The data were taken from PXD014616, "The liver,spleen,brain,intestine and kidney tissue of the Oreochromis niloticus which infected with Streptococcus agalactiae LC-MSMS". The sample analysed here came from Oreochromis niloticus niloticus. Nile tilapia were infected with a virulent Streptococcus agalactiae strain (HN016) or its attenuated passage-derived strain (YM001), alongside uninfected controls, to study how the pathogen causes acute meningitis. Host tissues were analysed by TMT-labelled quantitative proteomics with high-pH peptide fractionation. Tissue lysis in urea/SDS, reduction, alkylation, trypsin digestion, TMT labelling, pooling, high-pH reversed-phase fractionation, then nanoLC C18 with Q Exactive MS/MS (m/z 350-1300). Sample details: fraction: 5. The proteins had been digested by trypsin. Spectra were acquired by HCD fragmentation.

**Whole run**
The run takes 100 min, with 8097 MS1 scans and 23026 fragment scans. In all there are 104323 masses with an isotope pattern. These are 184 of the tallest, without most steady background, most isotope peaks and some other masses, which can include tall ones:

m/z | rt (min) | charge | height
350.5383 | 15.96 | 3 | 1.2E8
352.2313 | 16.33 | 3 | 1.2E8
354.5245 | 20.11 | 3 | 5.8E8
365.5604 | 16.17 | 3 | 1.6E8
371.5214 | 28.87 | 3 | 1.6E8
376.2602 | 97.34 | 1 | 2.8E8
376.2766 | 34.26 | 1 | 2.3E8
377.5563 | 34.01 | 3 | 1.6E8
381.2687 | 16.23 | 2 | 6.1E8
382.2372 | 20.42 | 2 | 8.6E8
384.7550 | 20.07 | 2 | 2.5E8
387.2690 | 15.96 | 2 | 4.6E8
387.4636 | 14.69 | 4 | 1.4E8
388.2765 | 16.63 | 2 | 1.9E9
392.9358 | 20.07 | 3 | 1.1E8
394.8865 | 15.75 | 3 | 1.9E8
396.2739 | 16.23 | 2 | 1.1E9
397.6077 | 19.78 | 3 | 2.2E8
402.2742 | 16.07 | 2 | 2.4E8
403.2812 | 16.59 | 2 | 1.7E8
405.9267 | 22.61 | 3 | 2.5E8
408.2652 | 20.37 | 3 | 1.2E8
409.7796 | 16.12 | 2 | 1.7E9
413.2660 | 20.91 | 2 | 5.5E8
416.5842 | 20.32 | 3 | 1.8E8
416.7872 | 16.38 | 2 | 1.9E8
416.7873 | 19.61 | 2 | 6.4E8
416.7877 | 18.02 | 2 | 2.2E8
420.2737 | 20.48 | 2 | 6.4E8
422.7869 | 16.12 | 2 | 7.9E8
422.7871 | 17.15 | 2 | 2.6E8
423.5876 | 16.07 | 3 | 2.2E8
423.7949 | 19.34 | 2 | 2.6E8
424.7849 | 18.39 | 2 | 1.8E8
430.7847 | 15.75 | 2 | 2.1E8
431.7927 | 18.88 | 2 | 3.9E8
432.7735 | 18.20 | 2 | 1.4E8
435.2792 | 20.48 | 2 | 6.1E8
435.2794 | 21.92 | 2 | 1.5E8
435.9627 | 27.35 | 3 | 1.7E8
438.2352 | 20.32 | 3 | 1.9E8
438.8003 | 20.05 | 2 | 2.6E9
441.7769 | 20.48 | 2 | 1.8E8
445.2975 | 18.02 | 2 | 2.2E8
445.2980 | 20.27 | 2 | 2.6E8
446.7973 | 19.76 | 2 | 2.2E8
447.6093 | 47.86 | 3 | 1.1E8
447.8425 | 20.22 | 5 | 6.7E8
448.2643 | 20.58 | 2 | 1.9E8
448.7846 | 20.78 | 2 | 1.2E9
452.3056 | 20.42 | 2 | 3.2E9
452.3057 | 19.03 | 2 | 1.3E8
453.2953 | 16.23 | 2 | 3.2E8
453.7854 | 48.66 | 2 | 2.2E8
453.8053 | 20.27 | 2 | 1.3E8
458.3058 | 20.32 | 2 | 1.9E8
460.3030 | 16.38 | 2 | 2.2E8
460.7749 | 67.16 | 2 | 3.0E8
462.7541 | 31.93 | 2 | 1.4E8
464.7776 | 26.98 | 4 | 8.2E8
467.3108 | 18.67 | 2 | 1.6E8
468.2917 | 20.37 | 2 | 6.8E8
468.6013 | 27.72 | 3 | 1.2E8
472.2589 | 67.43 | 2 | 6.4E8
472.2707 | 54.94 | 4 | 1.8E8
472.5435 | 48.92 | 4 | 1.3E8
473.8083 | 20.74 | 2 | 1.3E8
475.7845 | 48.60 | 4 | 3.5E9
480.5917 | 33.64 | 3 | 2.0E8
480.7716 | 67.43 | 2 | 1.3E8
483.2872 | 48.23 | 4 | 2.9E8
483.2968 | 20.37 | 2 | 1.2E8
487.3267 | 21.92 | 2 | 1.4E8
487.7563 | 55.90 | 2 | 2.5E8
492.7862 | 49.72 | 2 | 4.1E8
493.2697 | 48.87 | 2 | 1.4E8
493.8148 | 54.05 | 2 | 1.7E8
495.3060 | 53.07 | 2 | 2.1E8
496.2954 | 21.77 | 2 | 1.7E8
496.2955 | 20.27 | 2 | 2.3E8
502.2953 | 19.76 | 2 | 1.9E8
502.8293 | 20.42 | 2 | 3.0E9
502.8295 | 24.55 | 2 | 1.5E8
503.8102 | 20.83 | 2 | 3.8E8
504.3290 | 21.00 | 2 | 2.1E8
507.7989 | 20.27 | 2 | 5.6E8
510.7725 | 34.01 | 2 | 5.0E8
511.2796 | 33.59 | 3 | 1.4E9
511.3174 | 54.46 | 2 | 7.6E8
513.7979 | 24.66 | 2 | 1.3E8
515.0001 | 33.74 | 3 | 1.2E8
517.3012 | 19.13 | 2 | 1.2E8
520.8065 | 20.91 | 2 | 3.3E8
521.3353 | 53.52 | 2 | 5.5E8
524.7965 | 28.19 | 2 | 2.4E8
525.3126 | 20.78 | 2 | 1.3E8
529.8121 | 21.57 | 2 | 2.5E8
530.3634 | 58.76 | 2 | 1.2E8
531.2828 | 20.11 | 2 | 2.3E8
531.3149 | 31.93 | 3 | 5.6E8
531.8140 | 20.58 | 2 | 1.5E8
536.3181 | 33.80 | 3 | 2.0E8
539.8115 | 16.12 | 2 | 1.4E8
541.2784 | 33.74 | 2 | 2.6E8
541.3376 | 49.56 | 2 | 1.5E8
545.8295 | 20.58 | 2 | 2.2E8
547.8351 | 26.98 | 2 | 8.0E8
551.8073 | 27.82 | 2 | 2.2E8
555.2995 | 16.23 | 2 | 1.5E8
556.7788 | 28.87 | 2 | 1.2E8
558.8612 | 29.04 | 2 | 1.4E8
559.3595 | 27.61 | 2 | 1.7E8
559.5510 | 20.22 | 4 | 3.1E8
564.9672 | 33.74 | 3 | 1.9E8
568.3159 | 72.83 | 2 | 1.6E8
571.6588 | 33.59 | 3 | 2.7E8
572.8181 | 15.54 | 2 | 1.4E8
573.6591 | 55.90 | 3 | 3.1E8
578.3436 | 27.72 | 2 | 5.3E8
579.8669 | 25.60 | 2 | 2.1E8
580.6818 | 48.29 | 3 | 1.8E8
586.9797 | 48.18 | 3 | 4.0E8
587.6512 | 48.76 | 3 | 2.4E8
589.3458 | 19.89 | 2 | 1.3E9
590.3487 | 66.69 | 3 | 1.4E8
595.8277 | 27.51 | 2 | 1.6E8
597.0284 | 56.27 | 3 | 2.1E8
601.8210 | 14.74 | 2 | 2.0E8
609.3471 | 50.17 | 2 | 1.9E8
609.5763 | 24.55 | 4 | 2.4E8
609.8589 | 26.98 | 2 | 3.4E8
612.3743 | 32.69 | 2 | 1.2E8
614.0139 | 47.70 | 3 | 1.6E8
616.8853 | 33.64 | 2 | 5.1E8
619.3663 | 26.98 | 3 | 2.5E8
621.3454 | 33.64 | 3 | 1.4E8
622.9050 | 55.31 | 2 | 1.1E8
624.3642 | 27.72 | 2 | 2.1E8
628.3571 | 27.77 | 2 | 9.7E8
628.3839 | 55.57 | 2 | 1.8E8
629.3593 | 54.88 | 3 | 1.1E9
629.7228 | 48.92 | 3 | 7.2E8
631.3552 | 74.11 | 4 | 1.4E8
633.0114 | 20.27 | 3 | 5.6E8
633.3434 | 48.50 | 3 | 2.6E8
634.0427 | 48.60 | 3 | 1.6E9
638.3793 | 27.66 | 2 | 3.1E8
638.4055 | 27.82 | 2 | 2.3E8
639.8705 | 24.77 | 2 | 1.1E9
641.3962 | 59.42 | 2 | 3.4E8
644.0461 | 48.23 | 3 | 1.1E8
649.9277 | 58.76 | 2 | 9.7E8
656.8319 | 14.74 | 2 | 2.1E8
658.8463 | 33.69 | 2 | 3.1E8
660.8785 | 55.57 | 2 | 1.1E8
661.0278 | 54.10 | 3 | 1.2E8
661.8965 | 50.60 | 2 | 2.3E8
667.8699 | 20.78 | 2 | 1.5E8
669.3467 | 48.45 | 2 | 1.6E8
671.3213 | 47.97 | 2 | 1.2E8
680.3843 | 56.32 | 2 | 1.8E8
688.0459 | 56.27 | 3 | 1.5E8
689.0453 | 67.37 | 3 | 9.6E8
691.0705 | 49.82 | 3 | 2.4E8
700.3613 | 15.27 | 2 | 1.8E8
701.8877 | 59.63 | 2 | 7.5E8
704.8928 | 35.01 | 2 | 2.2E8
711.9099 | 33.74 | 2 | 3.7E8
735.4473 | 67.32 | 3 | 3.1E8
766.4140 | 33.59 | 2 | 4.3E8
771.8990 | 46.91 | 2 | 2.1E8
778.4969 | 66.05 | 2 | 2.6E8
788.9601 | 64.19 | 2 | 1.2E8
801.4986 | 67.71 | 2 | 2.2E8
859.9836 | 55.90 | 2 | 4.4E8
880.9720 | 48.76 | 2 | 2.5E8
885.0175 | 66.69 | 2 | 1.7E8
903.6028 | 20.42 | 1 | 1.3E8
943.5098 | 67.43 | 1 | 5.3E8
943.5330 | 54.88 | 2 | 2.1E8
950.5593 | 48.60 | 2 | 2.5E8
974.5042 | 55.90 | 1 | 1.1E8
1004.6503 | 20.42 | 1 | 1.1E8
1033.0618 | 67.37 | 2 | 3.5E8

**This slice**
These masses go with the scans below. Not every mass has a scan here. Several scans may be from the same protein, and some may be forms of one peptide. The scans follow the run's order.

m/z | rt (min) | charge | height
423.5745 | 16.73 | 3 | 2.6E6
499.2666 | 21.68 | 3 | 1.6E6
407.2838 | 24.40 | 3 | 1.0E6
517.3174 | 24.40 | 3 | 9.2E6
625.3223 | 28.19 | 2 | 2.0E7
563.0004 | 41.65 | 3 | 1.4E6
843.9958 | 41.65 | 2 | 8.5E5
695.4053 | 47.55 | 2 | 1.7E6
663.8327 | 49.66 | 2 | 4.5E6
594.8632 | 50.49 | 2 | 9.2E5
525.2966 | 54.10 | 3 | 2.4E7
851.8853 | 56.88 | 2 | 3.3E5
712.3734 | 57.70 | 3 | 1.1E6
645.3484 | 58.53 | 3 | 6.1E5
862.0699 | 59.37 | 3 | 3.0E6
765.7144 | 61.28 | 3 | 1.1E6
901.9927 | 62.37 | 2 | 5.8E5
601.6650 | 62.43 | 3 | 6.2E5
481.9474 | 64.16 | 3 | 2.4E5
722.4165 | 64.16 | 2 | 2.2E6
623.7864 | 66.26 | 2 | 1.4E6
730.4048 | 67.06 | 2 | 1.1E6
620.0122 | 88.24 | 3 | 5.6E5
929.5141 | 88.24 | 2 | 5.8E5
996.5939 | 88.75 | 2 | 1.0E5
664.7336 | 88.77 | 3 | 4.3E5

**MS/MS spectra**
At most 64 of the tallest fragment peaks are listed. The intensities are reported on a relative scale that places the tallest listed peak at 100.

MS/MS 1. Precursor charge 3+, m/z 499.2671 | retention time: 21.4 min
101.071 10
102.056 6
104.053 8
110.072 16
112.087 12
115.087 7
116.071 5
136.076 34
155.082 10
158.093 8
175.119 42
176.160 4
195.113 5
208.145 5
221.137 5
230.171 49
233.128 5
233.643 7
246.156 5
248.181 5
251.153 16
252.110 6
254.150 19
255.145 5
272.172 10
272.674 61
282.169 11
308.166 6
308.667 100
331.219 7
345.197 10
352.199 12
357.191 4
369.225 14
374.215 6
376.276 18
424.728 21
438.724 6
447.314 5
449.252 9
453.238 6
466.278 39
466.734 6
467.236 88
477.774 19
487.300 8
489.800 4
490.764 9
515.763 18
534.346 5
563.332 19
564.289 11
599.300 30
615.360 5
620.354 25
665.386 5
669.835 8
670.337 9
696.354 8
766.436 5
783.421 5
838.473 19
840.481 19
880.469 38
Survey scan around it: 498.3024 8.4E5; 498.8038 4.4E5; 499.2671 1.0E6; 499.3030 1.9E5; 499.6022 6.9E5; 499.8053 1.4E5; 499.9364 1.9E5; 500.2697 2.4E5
Peaks accounted for:
112.09,Imm-R-NH3
136.08,Imm-Y
155.08,int(GP)
158.09,y1-NH3
175.12,y1
195.11,int(PP)
230.17,intact tag
233.64,y4²⁺
251.15,b2²⁺
255.15,y2-NH3
272.17,y2
282.17,y5²⁺
308.67,b3²⁺
345.20,b1
352.20,y3-NH3
357.19,b4²⁺
369.23,y3
438.72,b5²⁺
449.25,y4-NH3
466.28,y4
467.24,b6²⁺
515.76,b7²⁺
563.33,y5
564.29,b8²⁺
599.30,b3-NH3
620.35,y6
696.35,b4-NH3
783.42,y7
880.47,y8
Potential peptides: {"[TMT6plex]-DRDPYGPPPPR": 0.99}
Source protein: RNA binding motif protein X-linked (rbmx, I3J3E6)

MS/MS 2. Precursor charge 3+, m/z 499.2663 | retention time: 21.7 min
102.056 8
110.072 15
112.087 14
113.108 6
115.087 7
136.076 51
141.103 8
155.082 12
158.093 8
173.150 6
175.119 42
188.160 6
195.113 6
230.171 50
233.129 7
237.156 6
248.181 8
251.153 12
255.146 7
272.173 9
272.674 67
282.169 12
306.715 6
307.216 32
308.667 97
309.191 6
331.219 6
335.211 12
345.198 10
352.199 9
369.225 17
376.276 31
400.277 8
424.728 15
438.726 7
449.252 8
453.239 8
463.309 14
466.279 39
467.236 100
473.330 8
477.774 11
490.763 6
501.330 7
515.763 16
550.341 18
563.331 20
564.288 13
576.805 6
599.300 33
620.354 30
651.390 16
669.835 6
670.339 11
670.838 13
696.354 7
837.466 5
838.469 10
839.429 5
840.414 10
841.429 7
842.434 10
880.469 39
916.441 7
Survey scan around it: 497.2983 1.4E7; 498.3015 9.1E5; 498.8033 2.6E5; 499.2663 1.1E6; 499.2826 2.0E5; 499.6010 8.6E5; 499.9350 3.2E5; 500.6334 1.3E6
The same precursor as scan 1 and at about the same time. The peaks in common include that scan's y1, y2, y3, y4, y5, y5²⁺, y6 and y8.
Peaks accounted for:
112.09,Imm-R-NH3
136.08,Imm-Y
155.08,int(GP)
158.09,y1-NH3
175.12,y1
195.11,int(PP)
230.17,intact tag
251.15,b2²⁺
255.15,y2-NH3
272.17,y2
282.17,y5²⁺
308.67,b3²⁺
345.20,b1
352.20,y3-NH3
369.23,y3
438.73,b5²⁺
449.25,y4-NH3
466.28,y4
467.24,b6²⁺
515.76,b7²⁺
563.33,y5
564.29,b8²⁺
599.30,b3-NH3
620.35,y6
696.35,b4-NH3
880.47,y8
916.44,b6-NH3
Potential peptides: {"[TMT6plex]-DRDPYGPPPPR": 0.99}
Source protein: RNA binding motif protein X-linked (rbmx, I3J3E6)

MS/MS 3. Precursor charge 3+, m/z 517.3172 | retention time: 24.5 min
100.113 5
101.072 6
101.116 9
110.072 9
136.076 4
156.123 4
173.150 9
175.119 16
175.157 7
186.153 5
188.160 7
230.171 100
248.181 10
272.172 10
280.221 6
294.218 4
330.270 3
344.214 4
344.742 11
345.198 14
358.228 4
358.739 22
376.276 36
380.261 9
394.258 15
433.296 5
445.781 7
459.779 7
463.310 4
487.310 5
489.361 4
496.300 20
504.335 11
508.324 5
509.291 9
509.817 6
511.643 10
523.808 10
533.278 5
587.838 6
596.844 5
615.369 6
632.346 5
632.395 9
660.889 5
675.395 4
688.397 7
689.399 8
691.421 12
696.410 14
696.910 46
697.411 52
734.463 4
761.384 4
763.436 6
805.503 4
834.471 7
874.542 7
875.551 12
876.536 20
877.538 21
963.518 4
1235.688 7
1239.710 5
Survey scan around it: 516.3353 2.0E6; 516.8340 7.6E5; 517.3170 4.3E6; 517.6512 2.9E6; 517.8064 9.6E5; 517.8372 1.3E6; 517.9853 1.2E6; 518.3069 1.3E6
Peaks accounted for:
101.07,Imm-Q
230.17,intact tag
294.22,b1²⁺
358.74,b2²⁺
376.28,y1
394.26,b3²⁺
459.78,b4²⁺
487.31,y2-NH3
504.34,y2
511.64,prec-NH3³⁺
523.81,b5²⁺
587.84,b6²⁺
615.37,y3-NH3
632.40,y3
763.44,y4
834.47,y5
963.52,y6
Potential peptides: {"[TMT6plex]-K[TMT6plex]EAMQQK[TMT6plex]": 0.99}
Source protein: U6 snRNA-associated Sm-like protein LSm2 (LSM2, I3KT75)

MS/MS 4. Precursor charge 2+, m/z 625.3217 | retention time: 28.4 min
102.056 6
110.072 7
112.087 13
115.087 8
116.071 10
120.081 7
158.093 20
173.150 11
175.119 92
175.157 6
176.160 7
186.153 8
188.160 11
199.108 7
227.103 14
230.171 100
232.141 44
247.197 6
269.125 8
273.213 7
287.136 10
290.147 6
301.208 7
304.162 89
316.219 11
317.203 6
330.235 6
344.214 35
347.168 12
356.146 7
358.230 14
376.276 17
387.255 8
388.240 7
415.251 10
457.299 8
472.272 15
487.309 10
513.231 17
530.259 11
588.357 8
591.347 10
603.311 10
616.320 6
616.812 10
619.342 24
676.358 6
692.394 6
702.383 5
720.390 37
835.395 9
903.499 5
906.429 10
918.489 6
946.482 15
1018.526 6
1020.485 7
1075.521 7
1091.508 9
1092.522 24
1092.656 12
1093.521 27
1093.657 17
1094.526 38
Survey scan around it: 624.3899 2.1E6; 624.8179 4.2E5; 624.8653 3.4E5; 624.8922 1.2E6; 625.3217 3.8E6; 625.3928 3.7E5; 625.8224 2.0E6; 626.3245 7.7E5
Peaks accounted for:
102.06,Imm-E
112.09,Imm-R-NH3
120.08,Imm-F
158.09,y1-NH3
175.12,y1
199.11,int(TP)
227.10,int(PE)
230.17,intact tag
287.14,y2-NH3
304.16,y2
316.22,a1
344.21,b1
356.15,int(PEE)
387.26,a2
415.25,b2
472.27,b3
513.23,y4-NH3
530.26,y4
591.35,a4
616.32,prec-H2O²⁺
616.81,prec-NH3²⁺
619.34,b4
692.39,a5
702.38,b5-H2O
720.39,b5
835.40,y7
906.43,y8
918.49,a7
946.48,b7
1075.52,b8
Potential peptides: {"[TMT6plex]-NAGFTPEER": 0.99}
Source protein: exodeoxyribonuclease III (APEX1, I3K271)

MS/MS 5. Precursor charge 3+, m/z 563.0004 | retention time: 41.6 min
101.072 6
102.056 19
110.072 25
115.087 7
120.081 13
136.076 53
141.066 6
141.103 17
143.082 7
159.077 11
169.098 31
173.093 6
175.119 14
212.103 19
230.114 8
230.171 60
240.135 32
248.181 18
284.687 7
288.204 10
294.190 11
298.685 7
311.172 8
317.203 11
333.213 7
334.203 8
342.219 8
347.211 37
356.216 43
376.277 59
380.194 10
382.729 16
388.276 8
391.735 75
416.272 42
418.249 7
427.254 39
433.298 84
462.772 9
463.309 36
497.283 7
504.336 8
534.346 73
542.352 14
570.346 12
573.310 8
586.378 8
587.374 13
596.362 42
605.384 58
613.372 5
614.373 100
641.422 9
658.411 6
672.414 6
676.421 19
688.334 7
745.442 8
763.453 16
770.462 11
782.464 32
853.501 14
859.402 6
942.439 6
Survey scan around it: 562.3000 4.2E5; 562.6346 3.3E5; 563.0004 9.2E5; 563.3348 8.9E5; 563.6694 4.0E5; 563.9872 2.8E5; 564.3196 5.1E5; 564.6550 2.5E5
Peaks accounted for:
115.09,int(AA-CO)
141.07,int(AS-H2O)
141.10,int(PA-CO)
143.08,int(AA)
159.08,int(AS)
169.10,int(PA)
173.09,int(AT)
212.10,int(AAS-H2O)
230.11,int(AAS)
230.17,intact tag
240.14,int(PAA)
294.19,y4-H2O²⁺
311.17,int(PAAA)
317.20,b1
376.28,y1
388.28,a2
416.27,b2
433.30,y2
534.35,y3
586.38,a4
587.37,y4-H2O
596.36,b4-H2O
605.38,y4
614.37,b4
658.41,y5-H2O
676.42,y5
745.44,y6-H2O
763.45,y6
782.46,b6
853.50,b7
Potential peptides: {"[TMT6plex]-SVPTPAAASAATGK[TMT6plex]": 0.99}
Source protein: WASP actin nucleation promoting factor (WAS, A0A669DFJ8)

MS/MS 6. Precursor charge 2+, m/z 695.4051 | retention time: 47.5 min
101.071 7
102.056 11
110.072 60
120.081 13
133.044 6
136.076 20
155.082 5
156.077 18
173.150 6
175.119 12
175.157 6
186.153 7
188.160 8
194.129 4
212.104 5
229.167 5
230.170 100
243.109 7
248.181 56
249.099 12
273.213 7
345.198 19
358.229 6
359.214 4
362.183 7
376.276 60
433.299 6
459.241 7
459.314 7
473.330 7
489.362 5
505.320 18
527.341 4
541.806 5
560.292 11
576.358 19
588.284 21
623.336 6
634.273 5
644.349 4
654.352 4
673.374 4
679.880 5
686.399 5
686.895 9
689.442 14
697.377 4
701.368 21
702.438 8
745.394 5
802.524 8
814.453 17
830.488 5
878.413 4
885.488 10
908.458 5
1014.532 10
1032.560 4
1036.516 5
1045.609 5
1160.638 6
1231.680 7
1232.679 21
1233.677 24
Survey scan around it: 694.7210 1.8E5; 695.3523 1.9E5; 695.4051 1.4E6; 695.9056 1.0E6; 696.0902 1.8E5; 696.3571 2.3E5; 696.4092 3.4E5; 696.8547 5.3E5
Peaks accounted for:
102.06,Imm-E
230.17,intact tag
345.20,b1
376.28,y1
459.24,b2
505.32,y2
560.29,a3
576.36,y3
588.28,b3
673.37,a4
686.40,prec-H2O²⁺
686.90,prec-NH3²⁺
689.44,y4
701.37,b4
802.52,y5
814.45,b5
885.49,b6
1014.53,b7
1045.61,y7
Potential peptides: {"[TMT6plex]-DNELLAEK[TMT6plex]": 0.99}
Source protein: Structural maintenance of chromosomes protein 5 (smc5, A0A669DNZ1)

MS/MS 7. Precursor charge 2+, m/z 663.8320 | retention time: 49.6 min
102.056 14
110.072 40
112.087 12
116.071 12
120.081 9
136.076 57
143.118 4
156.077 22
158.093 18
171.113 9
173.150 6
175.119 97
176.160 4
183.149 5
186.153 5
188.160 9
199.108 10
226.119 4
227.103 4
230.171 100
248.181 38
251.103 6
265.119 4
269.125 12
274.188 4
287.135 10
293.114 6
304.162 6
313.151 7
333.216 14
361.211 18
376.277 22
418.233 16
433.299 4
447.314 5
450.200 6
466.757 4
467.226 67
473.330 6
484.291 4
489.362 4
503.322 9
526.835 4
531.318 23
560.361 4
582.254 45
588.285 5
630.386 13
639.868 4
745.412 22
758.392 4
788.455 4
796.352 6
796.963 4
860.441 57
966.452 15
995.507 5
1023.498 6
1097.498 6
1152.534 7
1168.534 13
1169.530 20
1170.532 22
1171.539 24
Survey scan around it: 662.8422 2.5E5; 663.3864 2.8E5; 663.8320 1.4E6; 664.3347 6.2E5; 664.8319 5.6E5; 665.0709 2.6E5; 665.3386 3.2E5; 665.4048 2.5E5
Peaks accounted for:
102.06,Imm-E
112.09,Imm-R-NH3
136.08,Imm-Y
143.12,int(GI-CO)
158.09,y1-NH3
171.11,int(GI)
175.12,y1
230.17,intact tag
265.12,int(YE-CO)
287.14,y2-NH3
293.11,int(YE)
304.16,y2
333.22,a1
361.21,b1
418.23,b2
450.20,y3-NH3
467.23,y3
503.32,a3
531.32,b3
582.25,y4
630.39,b4
745.41,b5
796.35,y6
860.44,b6
966.45,y8
995.51,a7
1023.50,b7
Potential peptides: {"[TMT6plex]-MGIVDDYER": 0.99}
Source protein: Ubiquitin-like modifier-activating enzyme 5 (UBA5, A0A669CLC8)

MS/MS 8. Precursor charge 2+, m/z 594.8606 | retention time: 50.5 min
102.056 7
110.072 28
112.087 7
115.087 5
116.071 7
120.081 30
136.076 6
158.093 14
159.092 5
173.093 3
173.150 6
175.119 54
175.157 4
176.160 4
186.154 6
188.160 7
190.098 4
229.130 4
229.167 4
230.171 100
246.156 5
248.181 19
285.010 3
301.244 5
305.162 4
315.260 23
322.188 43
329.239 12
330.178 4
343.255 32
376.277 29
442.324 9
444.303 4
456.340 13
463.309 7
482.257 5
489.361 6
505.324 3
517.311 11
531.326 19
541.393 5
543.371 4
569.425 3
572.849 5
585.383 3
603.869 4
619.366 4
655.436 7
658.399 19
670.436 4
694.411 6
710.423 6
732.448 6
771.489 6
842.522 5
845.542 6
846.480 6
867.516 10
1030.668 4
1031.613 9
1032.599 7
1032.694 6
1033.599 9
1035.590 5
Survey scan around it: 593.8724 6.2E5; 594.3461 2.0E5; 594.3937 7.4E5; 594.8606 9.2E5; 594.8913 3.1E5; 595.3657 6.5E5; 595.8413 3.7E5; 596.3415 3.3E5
Peaks accounted for:
112.09,Imm-R-NH3
158.09,y1-NH3
175.12,y1
229.13,y2-NH3
230.17,intact tag
246.16,y2
315.26,a1
330.18,y3-NH3
343.26,b1
444.30,b2
531.33,y5
543.37,b3
658.40,b4
771.49,b5
842.52,b6
Potential peptides: {"[TMT6plex]-ITVDLATAR": 0.99}
Source protein: Galectin (lgals3b, I3K0Y3)

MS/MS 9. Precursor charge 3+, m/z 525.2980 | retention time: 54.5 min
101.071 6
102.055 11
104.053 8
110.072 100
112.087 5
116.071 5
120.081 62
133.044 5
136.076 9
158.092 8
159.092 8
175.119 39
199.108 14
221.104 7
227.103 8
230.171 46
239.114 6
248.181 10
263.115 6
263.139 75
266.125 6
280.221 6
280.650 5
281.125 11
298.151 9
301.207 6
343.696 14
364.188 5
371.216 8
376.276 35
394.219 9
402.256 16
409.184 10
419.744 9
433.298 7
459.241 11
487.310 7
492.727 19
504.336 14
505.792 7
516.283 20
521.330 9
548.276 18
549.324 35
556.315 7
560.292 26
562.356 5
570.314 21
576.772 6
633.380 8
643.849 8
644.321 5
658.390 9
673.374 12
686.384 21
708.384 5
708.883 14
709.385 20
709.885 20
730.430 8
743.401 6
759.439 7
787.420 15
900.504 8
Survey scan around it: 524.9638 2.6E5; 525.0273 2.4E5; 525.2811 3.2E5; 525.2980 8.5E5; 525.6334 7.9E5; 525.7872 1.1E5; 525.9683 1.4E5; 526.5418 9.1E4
Peaks accounted for:
102.06,Imm-E
104.05,Imm-M
112.09,Imm-R-NH3
120.08,Imm-F
136.08,Imm-Y
158.09,y1-NH3
175.12,y1
230.17,intact tag
505.79,b4²⁺
570.31,b5²⁺
643.85,b6²⁺
Potential peptides: {"[TMT6plex]-K[TMT6plex]MYEEFLR": 0.95}
Source protein: cAMP-dependent protein kinase type I-alpha regulatory subunit (PRKAR1A, A0A669CJ10)
Probably mixed in: [TMT6plex]-DNTINLIHTFR, charge 3, m/z 524.96; its peaks: b2 459.24, b3 560.29, b4 673.37, b5 787.42, b6 900.50

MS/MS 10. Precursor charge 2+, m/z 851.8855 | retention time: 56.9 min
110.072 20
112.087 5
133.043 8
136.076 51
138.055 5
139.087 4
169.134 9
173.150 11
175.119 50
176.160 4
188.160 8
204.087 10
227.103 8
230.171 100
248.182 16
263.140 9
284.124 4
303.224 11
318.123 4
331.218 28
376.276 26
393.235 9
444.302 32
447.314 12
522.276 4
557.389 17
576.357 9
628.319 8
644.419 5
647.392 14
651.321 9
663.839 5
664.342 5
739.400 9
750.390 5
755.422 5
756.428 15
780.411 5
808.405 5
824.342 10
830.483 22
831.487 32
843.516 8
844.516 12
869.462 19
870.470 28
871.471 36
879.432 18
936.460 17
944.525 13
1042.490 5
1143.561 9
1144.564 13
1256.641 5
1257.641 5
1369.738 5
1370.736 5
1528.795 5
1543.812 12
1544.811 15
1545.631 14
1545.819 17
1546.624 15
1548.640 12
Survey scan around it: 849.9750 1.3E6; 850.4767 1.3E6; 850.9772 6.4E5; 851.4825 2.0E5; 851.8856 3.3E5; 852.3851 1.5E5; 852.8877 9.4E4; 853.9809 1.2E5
Peaks accounted for:
112.09,Imm-R-NH3
133.04,Imm-C(cam)
136.08,Imm-Y
175.12,y1
230.17,intact tag
318.12,y2-NH3
393.24,b1
522.28,b2
651.32,b3
750.39,b4
824.34,y5
879.43,b5
1042.49,b6
Potential peptides: {"[TMT6plex]-YEEVEYYYC[Carbamidomethyl]R": 0.90}
Source protein: Kinesin light chain (klc1b, A0A669CWJ0)

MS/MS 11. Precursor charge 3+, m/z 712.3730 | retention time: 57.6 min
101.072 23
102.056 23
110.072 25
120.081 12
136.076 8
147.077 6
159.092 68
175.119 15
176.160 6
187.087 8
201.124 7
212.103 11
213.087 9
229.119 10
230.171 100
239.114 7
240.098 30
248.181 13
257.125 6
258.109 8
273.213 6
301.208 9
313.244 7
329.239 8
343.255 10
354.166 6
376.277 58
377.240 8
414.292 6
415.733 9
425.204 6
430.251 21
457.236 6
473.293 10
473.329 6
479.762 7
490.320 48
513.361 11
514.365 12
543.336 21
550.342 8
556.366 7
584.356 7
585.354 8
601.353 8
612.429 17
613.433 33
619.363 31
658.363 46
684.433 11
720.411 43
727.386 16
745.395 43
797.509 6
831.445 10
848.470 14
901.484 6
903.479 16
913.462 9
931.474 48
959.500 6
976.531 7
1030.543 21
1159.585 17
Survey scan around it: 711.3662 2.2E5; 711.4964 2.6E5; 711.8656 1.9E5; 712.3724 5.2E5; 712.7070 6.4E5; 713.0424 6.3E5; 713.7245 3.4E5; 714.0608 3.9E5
Peaks accounted for: -
Potential peptides: unassigned

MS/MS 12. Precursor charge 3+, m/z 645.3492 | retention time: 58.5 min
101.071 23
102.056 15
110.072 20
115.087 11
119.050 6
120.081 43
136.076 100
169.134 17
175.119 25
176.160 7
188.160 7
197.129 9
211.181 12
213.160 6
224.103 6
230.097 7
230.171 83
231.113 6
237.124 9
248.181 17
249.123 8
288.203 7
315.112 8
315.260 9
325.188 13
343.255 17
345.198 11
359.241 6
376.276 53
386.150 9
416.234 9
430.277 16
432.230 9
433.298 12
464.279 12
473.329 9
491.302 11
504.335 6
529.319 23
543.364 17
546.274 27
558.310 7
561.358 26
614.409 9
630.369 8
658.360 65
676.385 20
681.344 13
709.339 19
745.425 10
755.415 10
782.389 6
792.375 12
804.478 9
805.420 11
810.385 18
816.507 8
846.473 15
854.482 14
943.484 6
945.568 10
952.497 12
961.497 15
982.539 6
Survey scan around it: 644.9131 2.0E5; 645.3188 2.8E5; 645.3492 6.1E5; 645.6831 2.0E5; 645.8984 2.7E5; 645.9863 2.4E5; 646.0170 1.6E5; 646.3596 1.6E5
Peaks accounted for:
101.07,Imm-Q
102.06,Imm-E
120.08,Imm-F
230.17,intact tag
325.19,int(PVQ)
345.20,b1
376.28,y1
416.23,b2
504.34,y2
529.32,b3
561.36,y3
630.37,a4
658.36,b4
676.39,y4
755.42,b5
805.42,y5
854.48,b6
952.50,y6
982.54,b7
Potential peptides: {"[TMT6plex]-DALEPVQFEDGQK[TMT6plex]": 0.99}
Source protein: cAMP-dependent protein kinase type I-alpha regulatory subunit (PRKAR1A, A0A669CJ10)

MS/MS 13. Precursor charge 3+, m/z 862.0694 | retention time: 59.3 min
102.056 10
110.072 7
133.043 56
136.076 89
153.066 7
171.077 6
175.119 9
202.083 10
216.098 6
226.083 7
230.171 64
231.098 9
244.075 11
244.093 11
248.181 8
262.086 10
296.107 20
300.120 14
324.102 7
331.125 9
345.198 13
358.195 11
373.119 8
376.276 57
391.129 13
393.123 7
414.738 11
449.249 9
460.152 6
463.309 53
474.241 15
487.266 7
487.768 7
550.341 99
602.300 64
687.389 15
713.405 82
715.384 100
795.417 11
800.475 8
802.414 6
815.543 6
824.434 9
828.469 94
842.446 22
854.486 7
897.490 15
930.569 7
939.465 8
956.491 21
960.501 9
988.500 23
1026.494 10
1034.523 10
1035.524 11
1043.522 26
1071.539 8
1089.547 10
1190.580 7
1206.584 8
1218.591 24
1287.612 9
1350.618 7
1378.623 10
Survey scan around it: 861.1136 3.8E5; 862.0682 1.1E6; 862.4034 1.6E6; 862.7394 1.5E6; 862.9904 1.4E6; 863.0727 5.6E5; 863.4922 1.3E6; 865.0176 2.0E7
Peaks accounted for:
102.06,Imm-E
133.04,Imm-C(cam)
136.08,Imm-Y
202.08,int(SN)
216.10,int(NE-CO)
226.08,int(NE-H2O)
230.17,intact tag
231.10,int(TE)
244.08,int(C[Carbamidomethyl]T-H2O)
244.09,int(NE)
262.09,int(C[Carbamidomethyl]T)
296.11,int(C[Carbamidomethyl]Y-CO)
324.10,int(C[Carbamidomethyl]Y)
331.13,int(SNE)
345.20,b1
373.12,int(C[Carbamidomethyl]TE-H2O)
376.28,y1
391.13,int(C[Carbamidomethyl]TE)
463.31,y2
474.24,b2
550.34,y3
602.30,b3
687.39,a4
713.41,y4
715.38,b4
800.48,a5
824.43,y5-H2O
828.47,b5
842.45,y5
939.47,y6-NH3
956.49,y6
960.50,a6
988.50,b6
1026.49,y7-NH3
1043.52,y7
1071.54,b7-H2O
1089.55,b7
1206.58,y8
1218.59,b8
1350.62,a9
1378.62,b9
Potential peptides: {"[TMT6plex]-DEQLLC[Carbamidomethyl]TEC[Carbamidomethyl]YSNEYSSK[TMT6plex]": 0.99}
Source protein: Four and a half LIM domains 2a (FHL2, A0A669CAF9)

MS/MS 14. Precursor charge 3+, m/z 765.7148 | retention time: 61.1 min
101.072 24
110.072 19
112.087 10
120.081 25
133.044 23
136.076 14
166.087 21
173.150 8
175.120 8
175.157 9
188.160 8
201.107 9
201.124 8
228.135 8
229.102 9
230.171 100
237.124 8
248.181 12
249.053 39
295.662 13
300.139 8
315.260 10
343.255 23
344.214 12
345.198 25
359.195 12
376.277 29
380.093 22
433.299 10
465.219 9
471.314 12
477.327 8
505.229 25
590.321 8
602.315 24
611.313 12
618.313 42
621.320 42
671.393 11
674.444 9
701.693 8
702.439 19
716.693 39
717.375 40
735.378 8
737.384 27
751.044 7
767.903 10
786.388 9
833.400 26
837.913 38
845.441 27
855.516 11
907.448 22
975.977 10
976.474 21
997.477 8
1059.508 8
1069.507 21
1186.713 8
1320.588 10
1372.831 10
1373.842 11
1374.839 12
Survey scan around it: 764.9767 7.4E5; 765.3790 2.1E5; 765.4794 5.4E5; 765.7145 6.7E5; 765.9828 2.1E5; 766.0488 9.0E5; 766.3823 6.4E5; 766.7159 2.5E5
Peaks accounted for:
101.07,Imm-Q
112.09,Imm-R-NH3
120.08,Imm-F
133.04,Imm-C(cam)
166.09,y1
230.17,intact tag
237.12,y2
300.14,int(PMA)
345.20,b1
465.22,y4
505.23,b2
590.32,a3
618.31,b3
621.32,y5
833.40,y7
837.91,b12²⁺
845.44,b5
907.45,b13-NH3²⁺
975.98,y16²⁺
976.47,y16²⁺ 13C
1059.51,y9-NH3
1320.59,y11-NH3
Potential peptides: {"[TMT6plex]-DC[Carbamidomethyl]IVQLC[Carbamidomethyl]TSRPDRPMAF": 0.99}
Source protein: cAMP-dependent protein kinase type I-alpha regulatory subunit (PRKAR1A, A0A669CJ10)

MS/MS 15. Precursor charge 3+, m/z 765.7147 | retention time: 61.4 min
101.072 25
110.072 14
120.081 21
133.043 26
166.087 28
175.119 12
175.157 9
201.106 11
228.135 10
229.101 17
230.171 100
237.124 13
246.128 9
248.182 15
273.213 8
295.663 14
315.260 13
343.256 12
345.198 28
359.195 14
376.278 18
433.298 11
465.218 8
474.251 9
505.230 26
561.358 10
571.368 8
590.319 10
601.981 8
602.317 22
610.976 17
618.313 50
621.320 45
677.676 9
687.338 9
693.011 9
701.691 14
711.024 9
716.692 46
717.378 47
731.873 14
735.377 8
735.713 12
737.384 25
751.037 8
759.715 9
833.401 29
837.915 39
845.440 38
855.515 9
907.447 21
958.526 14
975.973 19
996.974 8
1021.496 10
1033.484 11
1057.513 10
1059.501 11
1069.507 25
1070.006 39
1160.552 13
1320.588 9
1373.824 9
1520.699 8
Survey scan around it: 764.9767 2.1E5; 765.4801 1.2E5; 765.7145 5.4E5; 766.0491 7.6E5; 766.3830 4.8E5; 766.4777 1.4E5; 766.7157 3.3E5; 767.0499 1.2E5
The same precursor as scan 14 and at about the same time. Shared peaks include that scan's b5, b12²⁺, y1, y2, y4, y5, y7 and y16²⁺.
Peaks accounted for:
101.07,Imm-Q
120.08,Imm-F
133.04,Imm-C(cam)
166.09,y1
201.11,int(PM-CO)
228.14,int(VQ)
229.10,int(PM)
230.17,intact tag
237.12,y2
345.20,b1
465.22,y4
505.23,b2
590.32,a3
618.31,b3
621.32,y5
717.38,b4
731.87,b10²⁺
759.72,prec-H2O³⁺
833.40,y7
837.92,b12²⁺
845.44,b5
907.45,b13-NH3²⁺
958.53,b6
975.97,y16²⁺
1021.50,b15-NH3²⁺
1059.50,y9-NH3
1160.55,y10-NH3
1320.59,y11-NH3
Potential peptides: {"[TMT6plex]-DC[Carbamidomethyl]IVQLC[Carbamidomethyl]TSRPDRPMAF": 0.99}
Source protein: cAMP-dependent protein kinase type I-alpha regulatory subunit (PRKAR1A, A0A669CJ10)

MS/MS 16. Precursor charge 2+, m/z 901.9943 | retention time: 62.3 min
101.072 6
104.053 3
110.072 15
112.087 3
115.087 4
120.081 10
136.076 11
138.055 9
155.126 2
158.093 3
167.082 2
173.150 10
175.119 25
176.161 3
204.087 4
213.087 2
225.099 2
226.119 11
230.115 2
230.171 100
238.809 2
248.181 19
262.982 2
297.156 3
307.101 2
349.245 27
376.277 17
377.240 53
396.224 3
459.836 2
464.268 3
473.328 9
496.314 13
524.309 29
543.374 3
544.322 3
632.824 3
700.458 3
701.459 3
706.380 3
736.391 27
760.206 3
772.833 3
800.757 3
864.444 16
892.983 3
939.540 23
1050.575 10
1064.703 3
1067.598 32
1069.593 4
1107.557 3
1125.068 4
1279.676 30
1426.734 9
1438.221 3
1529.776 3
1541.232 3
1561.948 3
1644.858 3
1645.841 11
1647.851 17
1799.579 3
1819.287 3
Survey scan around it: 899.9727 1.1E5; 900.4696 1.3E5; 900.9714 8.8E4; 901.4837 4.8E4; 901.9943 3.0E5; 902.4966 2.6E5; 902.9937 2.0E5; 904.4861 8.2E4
Peaks accounted for:
101.07,Imm-Q
112.09,Imm-R-NH3
120.08,Imm-F
158.09,y1-NH3
175.12,y1
213.09,int(PD)
226.12,int(QP)
230.17,intact tag
297.16,int(PQA)
349.25,a1
377.24,b1
396.22,int(PQAV)
496.31,a2
524.31,b2
544.32,y4
736.39,b4
864.44,b5
892.98,prec-H2O²⁺
939.54,y8
1050.58,y9-NH3
1067.60,y9
1279.68,y11
Potential peptides: {"[TMT6plex]-FFPDQPQAVQQIR": 0.85, "something else": 0.15}
Source protein: Glutathione synthetase (GSS, A0A669CFS7)

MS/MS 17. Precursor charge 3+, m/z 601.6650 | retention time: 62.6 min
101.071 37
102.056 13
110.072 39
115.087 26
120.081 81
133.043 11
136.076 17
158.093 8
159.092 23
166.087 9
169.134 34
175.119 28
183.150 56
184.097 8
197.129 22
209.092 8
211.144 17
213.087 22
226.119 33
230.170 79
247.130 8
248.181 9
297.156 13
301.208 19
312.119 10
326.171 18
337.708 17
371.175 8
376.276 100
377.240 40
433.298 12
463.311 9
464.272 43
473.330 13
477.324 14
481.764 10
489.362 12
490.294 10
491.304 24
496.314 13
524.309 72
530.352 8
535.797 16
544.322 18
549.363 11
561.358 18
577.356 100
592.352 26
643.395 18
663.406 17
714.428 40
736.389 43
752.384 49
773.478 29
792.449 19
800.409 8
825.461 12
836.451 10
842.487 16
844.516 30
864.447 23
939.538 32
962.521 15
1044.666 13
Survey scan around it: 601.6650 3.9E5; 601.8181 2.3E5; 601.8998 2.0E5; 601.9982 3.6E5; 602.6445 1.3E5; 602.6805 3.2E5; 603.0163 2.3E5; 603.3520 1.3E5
Same neutral mass as scan 16, in a different charge state and at about the same time. Shared peaks include scan 16's b1, b2, b4, b5, y1, y4 and y8.
Peaks accounted for:
101.07,Imm-Q
120.08,Imm-F
158.09,y1-NH3
175.12,y1
230.17,intact tag
297.16,int(PQA)
377.24,b1
496.31,a2
524.31,b2
544.32,y4
643.40,y5
714.43,y6
736.39,b4
825.46,y7-NH3
836.45,a5
842.49,y7
864.45,b5
939.54,y8
Potential peptides: {"[TMT6plex]-FFPDQPQAVQQIR": 0.99}
Source protein: Glutathione synthetase (GSS, A0A669CFS7)

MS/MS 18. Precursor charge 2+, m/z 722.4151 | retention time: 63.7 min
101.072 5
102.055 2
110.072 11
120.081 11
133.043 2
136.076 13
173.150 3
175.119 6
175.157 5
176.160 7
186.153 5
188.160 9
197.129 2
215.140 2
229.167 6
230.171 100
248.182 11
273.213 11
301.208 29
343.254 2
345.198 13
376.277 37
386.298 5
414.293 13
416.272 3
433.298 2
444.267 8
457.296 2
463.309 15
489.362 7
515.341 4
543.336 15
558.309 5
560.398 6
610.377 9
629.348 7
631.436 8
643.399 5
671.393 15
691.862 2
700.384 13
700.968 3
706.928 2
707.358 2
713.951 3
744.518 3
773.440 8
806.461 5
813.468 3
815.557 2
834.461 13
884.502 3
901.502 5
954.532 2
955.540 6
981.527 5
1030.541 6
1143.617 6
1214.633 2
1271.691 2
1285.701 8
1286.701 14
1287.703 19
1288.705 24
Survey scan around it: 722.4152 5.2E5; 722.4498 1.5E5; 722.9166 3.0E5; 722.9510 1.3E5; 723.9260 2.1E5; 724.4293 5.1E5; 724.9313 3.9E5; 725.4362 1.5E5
Peaks accounted for:
101.07,Imm-Q
102.06,Imm-E
120.08,Imm-F
136.08,Imm-Y
230.17,intact tag
273.21,a1
301.21,b1
376.28,y1
386.30,a2
414.29,b2
463.31,y2
515.34,a3
543.34,b3
610.38,y3
643.40,a4
671.39,b4
773.44,y4
806.46,a5
834.46,b5
901.50,y5
981.53,b6
1030.54,y6
1143.62,y7
Potential peptides: {"[TMT6plex]-ALEQYFSK[TMT6plex]": 0.99}
Source protein: RNA binding motif protein X-linked (rbmx, I3J3E6)
Probably mixed in: [TMT6plex]-DVNAAIAAIK[TMT6plex], charge 2, m/z 722.45; its peaks: b2 444.27, y2 489.36, b3 558.31, y3 560.40, b4 629.35, y4 631.44, b5 700.38, y5 744.52, b6 813.47, y6 815.56, b7 884.50, b8 955.54

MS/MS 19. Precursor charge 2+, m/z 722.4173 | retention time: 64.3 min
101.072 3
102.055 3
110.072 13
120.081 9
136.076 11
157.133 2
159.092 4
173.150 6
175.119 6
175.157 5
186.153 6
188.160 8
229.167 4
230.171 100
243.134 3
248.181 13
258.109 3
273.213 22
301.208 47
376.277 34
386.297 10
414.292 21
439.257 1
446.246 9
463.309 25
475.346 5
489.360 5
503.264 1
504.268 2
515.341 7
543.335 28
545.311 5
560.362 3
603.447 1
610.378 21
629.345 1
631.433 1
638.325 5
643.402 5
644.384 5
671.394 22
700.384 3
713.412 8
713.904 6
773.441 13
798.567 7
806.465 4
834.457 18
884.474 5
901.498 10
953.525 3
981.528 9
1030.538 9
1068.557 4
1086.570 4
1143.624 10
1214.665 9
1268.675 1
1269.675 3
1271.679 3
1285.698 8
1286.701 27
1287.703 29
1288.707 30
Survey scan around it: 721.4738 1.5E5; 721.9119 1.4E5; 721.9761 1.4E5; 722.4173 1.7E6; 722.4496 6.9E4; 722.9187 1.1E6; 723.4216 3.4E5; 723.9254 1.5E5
The same precursor as scan 18. Recurring here: scan 18's b6, y1, y2, y3, y4, y5, y6 and y7.
Peaks accounted for:
101.07,Imm-Q
102.06,Imm-E
120.08,Imm-F
136.08,Imm-Y
230.17,intact tag
243.13,int(LE)
258.11,int(EQ)
273.21,a1
301.21,b1
376.28,y1
386.30,a2
414.29,b2
463.31,y2
515.34,a3
543.34,b3
610.38,y3
643.40,a4
671.39,b4
713.41,prec-H2O²⁺
713.90,prec-NH3²⁺
773.44,y4
806.47,a5
834.46,b5
884.47,y5-NH3
901.50,y5
953.53,a6
981.53,b6
1030.54,y6
1068.56,b7
1143.62,y7
Potential peptides: {"[TMT6plex]-ALEQYFSK[TMT6plex]": 0.99}
Source protein: RNA binding motif protein X-linked (rbmx, I3J3E6)

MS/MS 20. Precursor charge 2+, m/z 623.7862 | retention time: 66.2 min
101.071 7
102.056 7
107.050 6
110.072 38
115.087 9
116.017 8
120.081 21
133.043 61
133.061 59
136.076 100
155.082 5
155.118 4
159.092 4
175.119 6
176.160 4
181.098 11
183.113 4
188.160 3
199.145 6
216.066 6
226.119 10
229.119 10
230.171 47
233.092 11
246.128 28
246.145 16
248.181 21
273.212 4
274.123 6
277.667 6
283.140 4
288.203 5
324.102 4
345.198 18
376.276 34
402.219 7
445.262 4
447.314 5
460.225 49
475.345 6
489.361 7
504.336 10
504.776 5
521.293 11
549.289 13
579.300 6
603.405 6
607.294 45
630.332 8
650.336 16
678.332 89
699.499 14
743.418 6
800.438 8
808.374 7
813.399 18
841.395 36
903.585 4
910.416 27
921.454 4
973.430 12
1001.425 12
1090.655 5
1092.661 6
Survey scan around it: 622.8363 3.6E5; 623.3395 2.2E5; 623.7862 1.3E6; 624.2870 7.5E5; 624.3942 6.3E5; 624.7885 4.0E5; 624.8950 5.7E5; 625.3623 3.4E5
Peaks accounted for:
120.08,Imm-F
133.04,Imm-C(cam)
133.06,y1
136.08,Imm-Y
229.12,y2-NH3
230.17,intact tag
246.13,int(C[Carbamidomethyl]L-CO)
246.15,y2
274.12,int(C[Carbamidomethyl]L)
324.10,int(YC[Carbamidomethyl])
345.20,b1
460.23,b2
579.30,a3
607.29,b3
650.34,a4
678.33,b4
813.40,a5
841.40,b5
973.43,a6
1001.43,b6
Potential peptides: {"[TMT6plex]-DDFAYC[Carbamidomethyl]LN": 0.99}
Source protein: Four and a half LIM domains 2a (FHL2, A0A669CAF9)

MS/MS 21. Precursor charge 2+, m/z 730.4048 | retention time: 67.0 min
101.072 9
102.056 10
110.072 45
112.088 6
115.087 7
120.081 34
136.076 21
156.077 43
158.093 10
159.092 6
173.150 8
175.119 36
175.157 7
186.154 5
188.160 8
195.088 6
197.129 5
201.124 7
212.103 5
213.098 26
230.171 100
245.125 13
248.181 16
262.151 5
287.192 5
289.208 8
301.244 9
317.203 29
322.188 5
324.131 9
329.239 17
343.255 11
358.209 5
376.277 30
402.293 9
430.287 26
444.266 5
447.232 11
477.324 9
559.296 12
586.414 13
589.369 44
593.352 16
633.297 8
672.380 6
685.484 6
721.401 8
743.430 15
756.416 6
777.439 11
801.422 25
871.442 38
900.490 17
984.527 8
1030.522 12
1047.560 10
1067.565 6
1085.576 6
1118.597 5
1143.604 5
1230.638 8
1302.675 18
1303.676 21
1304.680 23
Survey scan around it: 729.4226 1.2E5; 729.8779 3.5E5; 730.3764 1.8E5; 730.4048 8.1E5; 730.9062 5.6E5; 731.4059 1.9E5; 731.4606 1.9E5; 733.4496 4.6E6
Peaks accounted for:
112.09,Imm-R-NH3
136.08,Imm-Y
158.09,y1-NH3
175.12,y1
230.17,intact tag
245.13,y2-NH3
262.15,y2
289.21,a1
317.20,b1
358.21,y3-NH3
402.29,a2
430.29,b2
589.37,y5
593.35,b3
721.40,prec-H2O²⁺
756.42,b4
871.44,b5
984.53,b6
1030.52,y8
1067.57,b7-H2O
1085.58,b7
1143.60,y9
Potential peptides: {"[TMT6plex]-SIYYDLTLSR": 0.99}
Source protein: Galectin (lgals3b, I3K0Y3)

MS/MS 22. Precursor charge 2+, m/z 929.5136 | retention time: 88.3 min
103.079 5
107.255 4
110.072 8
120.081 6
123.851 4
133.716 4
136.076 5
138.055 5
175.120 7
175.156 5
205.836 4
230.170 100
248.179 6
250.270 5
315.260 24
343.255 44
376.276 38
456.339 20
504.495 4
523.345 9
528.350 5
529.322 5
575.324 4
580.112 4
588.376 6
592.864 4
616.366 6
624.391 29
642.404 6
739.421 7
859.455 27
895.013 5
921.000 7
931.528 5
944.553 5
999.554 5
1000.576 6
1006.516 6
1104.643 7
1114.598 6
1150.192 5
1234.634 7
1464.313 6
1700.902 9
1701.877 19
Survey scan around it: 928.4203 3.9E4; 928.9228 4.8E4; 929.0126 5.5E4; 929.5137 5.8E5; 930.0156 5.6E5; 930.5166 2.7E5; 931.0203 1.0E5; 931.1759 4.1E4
Peaks accounted for:
120.08,Imm-F
230.17,intact tag
315.26,a1
343.26,b1
376.28,y1
456.34,b2
523.35,y2
588.38,a3
616.37,b3
624.39,y3
739.42,y4
859.46,b6
921.00,prec-NH3²⁺
1006.52,b7
1114.60,y7
1234.63,b9
Potential peptides: {"[TMT6plex]-LLC[Carbamidomethyl]GADFLDTFK[TMT6plex]": 0.99}
Source protein: Nicotinamide-nucleotide adenylyltransferase (NMNAT3, A0A669CXI1)

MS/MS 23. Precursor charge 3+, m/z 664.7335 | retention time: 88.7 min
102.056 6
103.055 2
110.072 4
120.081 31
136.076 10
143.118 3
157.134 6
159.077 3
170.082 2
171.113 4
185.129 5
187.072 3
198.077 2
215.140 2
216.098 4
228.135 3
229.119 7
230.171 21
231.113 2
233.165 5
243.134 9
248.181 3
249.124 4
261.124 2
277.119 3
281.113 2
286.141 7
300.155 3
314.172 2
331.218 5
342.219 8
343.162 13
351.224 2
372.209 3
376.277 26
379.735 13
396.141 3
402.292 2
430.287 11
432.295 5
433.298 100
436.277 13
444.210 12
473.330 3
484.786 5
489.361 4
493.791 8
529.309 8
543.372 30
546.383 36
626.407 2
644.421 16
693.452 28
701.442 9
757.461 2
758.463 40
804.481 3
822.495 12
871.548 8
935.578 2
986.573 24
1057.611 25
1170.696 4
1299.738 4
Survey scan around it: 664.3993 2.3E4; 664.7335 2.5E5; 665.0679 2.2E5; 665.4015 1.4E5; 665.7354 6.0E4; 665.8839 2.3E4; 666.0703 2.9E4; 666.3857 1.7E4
Peaks accounted for:
102.06,Imm-E
120.08,Imm-F
143.12,int(GL-CO)
157.13,int(AL-CO)
159.08,int(TG)
171.11,int(GL)
185.13,int(AL)
187.07,int(DA)
215.14,int(IT)
216.10,int(TGG)
228.14,int(GGL)
229.12,int(LD)
230.17,intact tag
243.13,int(LE)
249.12,int(EF-CO)
277.12,int(EF)
286.14,int(GLD)
300.16,int(LDA)
314.17,int(ALE)
331.22,b1
343.16,int(GGLD)
376.28,y1
402.29,a2
430.29,b2
433.30,y2
543.37,b3
546.38,y3
626.41,b4-H2O
644.42,b4
693.45,y4
701.44,b5
758.46,b6
804.48,y5-H2O
822.50,y5
871.55,b7
935.58,y6
986.57,b8
1057.61,b9
1170.70,b10
1299.74,b11
Potential peptides: {"[TMT6plex]-TVITGGLDALEFIGK[TMT6plex]": 0.99}
Source protein: Family with sequence similarity 114 member A2 (FAM114A2, A0A669DWF6)

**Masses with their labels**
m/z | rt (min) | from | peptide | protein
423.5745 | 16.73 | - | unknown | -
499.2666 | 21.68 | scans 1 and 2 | [TMT6plex]-DRDPYGPPPPR | rbmx
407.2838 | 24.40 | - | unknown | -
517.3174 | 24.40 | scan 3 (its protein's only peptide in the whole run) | [TMT6plex]-K[TMT6plex]EAMQQK[TMT6plex] | LSM2 (rests on one peptide)
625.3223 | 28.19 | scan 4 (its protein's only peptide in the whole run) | [TMT6plex]-NAGFTPEER | APEX1 (rests on one peptide)
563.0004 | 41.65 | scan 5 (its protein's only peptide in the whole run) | [TMT6plex]-SVPTPAAASAATGK[TMT6plex] | WAS (rests on one peptide)
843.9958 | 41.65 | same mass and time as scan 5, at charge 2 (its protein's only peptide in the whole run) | [TMT6plex]-SVPTPAAASAATGK[TMT6plex] | WAS (rests on one peptide)
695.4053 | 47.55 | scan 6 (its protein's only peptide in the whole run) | [TMT6plex]-DNELLAEK[TMT6plex] | smc5 (rests on one peptide)
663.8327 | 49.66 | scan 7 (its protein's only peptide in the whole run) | [TMT6plex]-MGIVDDYER | UBA5 (rests on one peptide)
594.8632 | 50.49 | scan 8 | [TMT6plex]-ITVDLATAR | lgals3b
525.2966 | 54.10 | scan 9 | [TMT6plex]-K[TMT6plex]MYEEFLR | PRKAR1A
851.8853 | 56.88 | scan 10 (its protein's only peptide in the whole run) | [TMT6plex]-YEEVEYYYC[Carbamidomethyl]R | klc1b (rests on one peptide)
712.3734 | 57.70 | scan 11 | unknown | -
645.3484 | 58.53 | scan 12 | [TMT6plex]-DALEPVQFEDGQK[TMT6plex] | PRKAR1A
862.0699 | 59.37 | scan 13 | [TMT6plex]-DEQLLC[Carbamidomethyl]TEC[Carbamidomethyl]YSNEYSSK[TMT6plex] | FHL2
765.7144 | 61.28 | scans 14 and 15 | [TMT6plex]-DC[Carbamidomethyl]IVQLC[Carbamidomethyl]TSRPDRPMAF | PRKAR1A
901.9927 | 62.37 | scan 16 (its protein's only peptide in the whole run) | [TMT6plex]-FFPDQPQAVQQIR | GSS (rests on one peptide)
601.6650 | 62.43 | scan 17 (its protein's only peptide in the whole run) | [TMT6plex]-FFPDQPQAVQQIR | GSS (rests on one peptide)
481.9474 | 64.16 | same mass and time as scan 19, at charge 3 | [TMT6plex]-ALEQYFSK[TMT6plex] | rbmx
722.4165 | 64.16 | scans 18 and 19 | [TMT6plex]-ALEQYFSK[TMT6plex] | rbmx
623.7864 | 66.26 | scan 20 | [TMT6plex]-DDFAYC[Carbamidomethyl]LN | FHL2
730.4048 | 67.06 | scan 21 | [TMT6plex]-SIYYDLTLSR | lgals3b
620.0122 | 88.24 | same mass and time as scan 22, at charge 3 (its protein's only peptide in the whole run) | [TMT6plex]-LLC[Carbamidomethyl]GADFLDTFK[TMT6plex] | NMNAT3 (rests on one peptide)
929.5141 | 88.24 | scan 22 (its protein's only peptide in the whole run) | [TMT6plex]-LLC[Carbamidomethyl]GADFLDTFK[TMT6plex] | NMNAT3 (rests on one peptide)
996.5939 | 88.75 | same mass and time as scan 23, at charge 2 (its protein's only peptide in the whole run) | [TMT6plex]-TVITGGLDALEFIGK[TMT6plex] | FAM114A2 (rests on one peptide)
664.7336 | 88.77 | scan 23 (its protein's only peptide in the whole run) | [TMT6plex]-TVITGGLDALEFIGK[TMT6plex] | FAM114A2 (rests on one peptide)

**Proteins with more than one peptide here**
- Scans 1, 2, 18 and 19: 2 peptides of RNA binding motif protein X-linked (rbmx, I3J3E6). These scans cover residues 23-30 and 180-190 of its 391 residues.
- Scans 8 and 21: 2 peptides of Galectin (lgals3b, I3K0Y3). These scans cover residues 122-130 and 213-222 of its 229 residues.
- Scans 9, 12, 14 and 15: 3 peptides of cAMP-dependent protein kinase type I-alpha regulatory subunit (PRKAR1A, A0A669CJ10). These scans cover residues 32-48, 243-250 and 268-280 of its 491 residues.
- Scans 13 and 20: 2 peptides of Four and a half LIM domains 2a (FHL2, A0A669CAF9). These scans cover residues 84-100 and 204-211 of its 279 residues.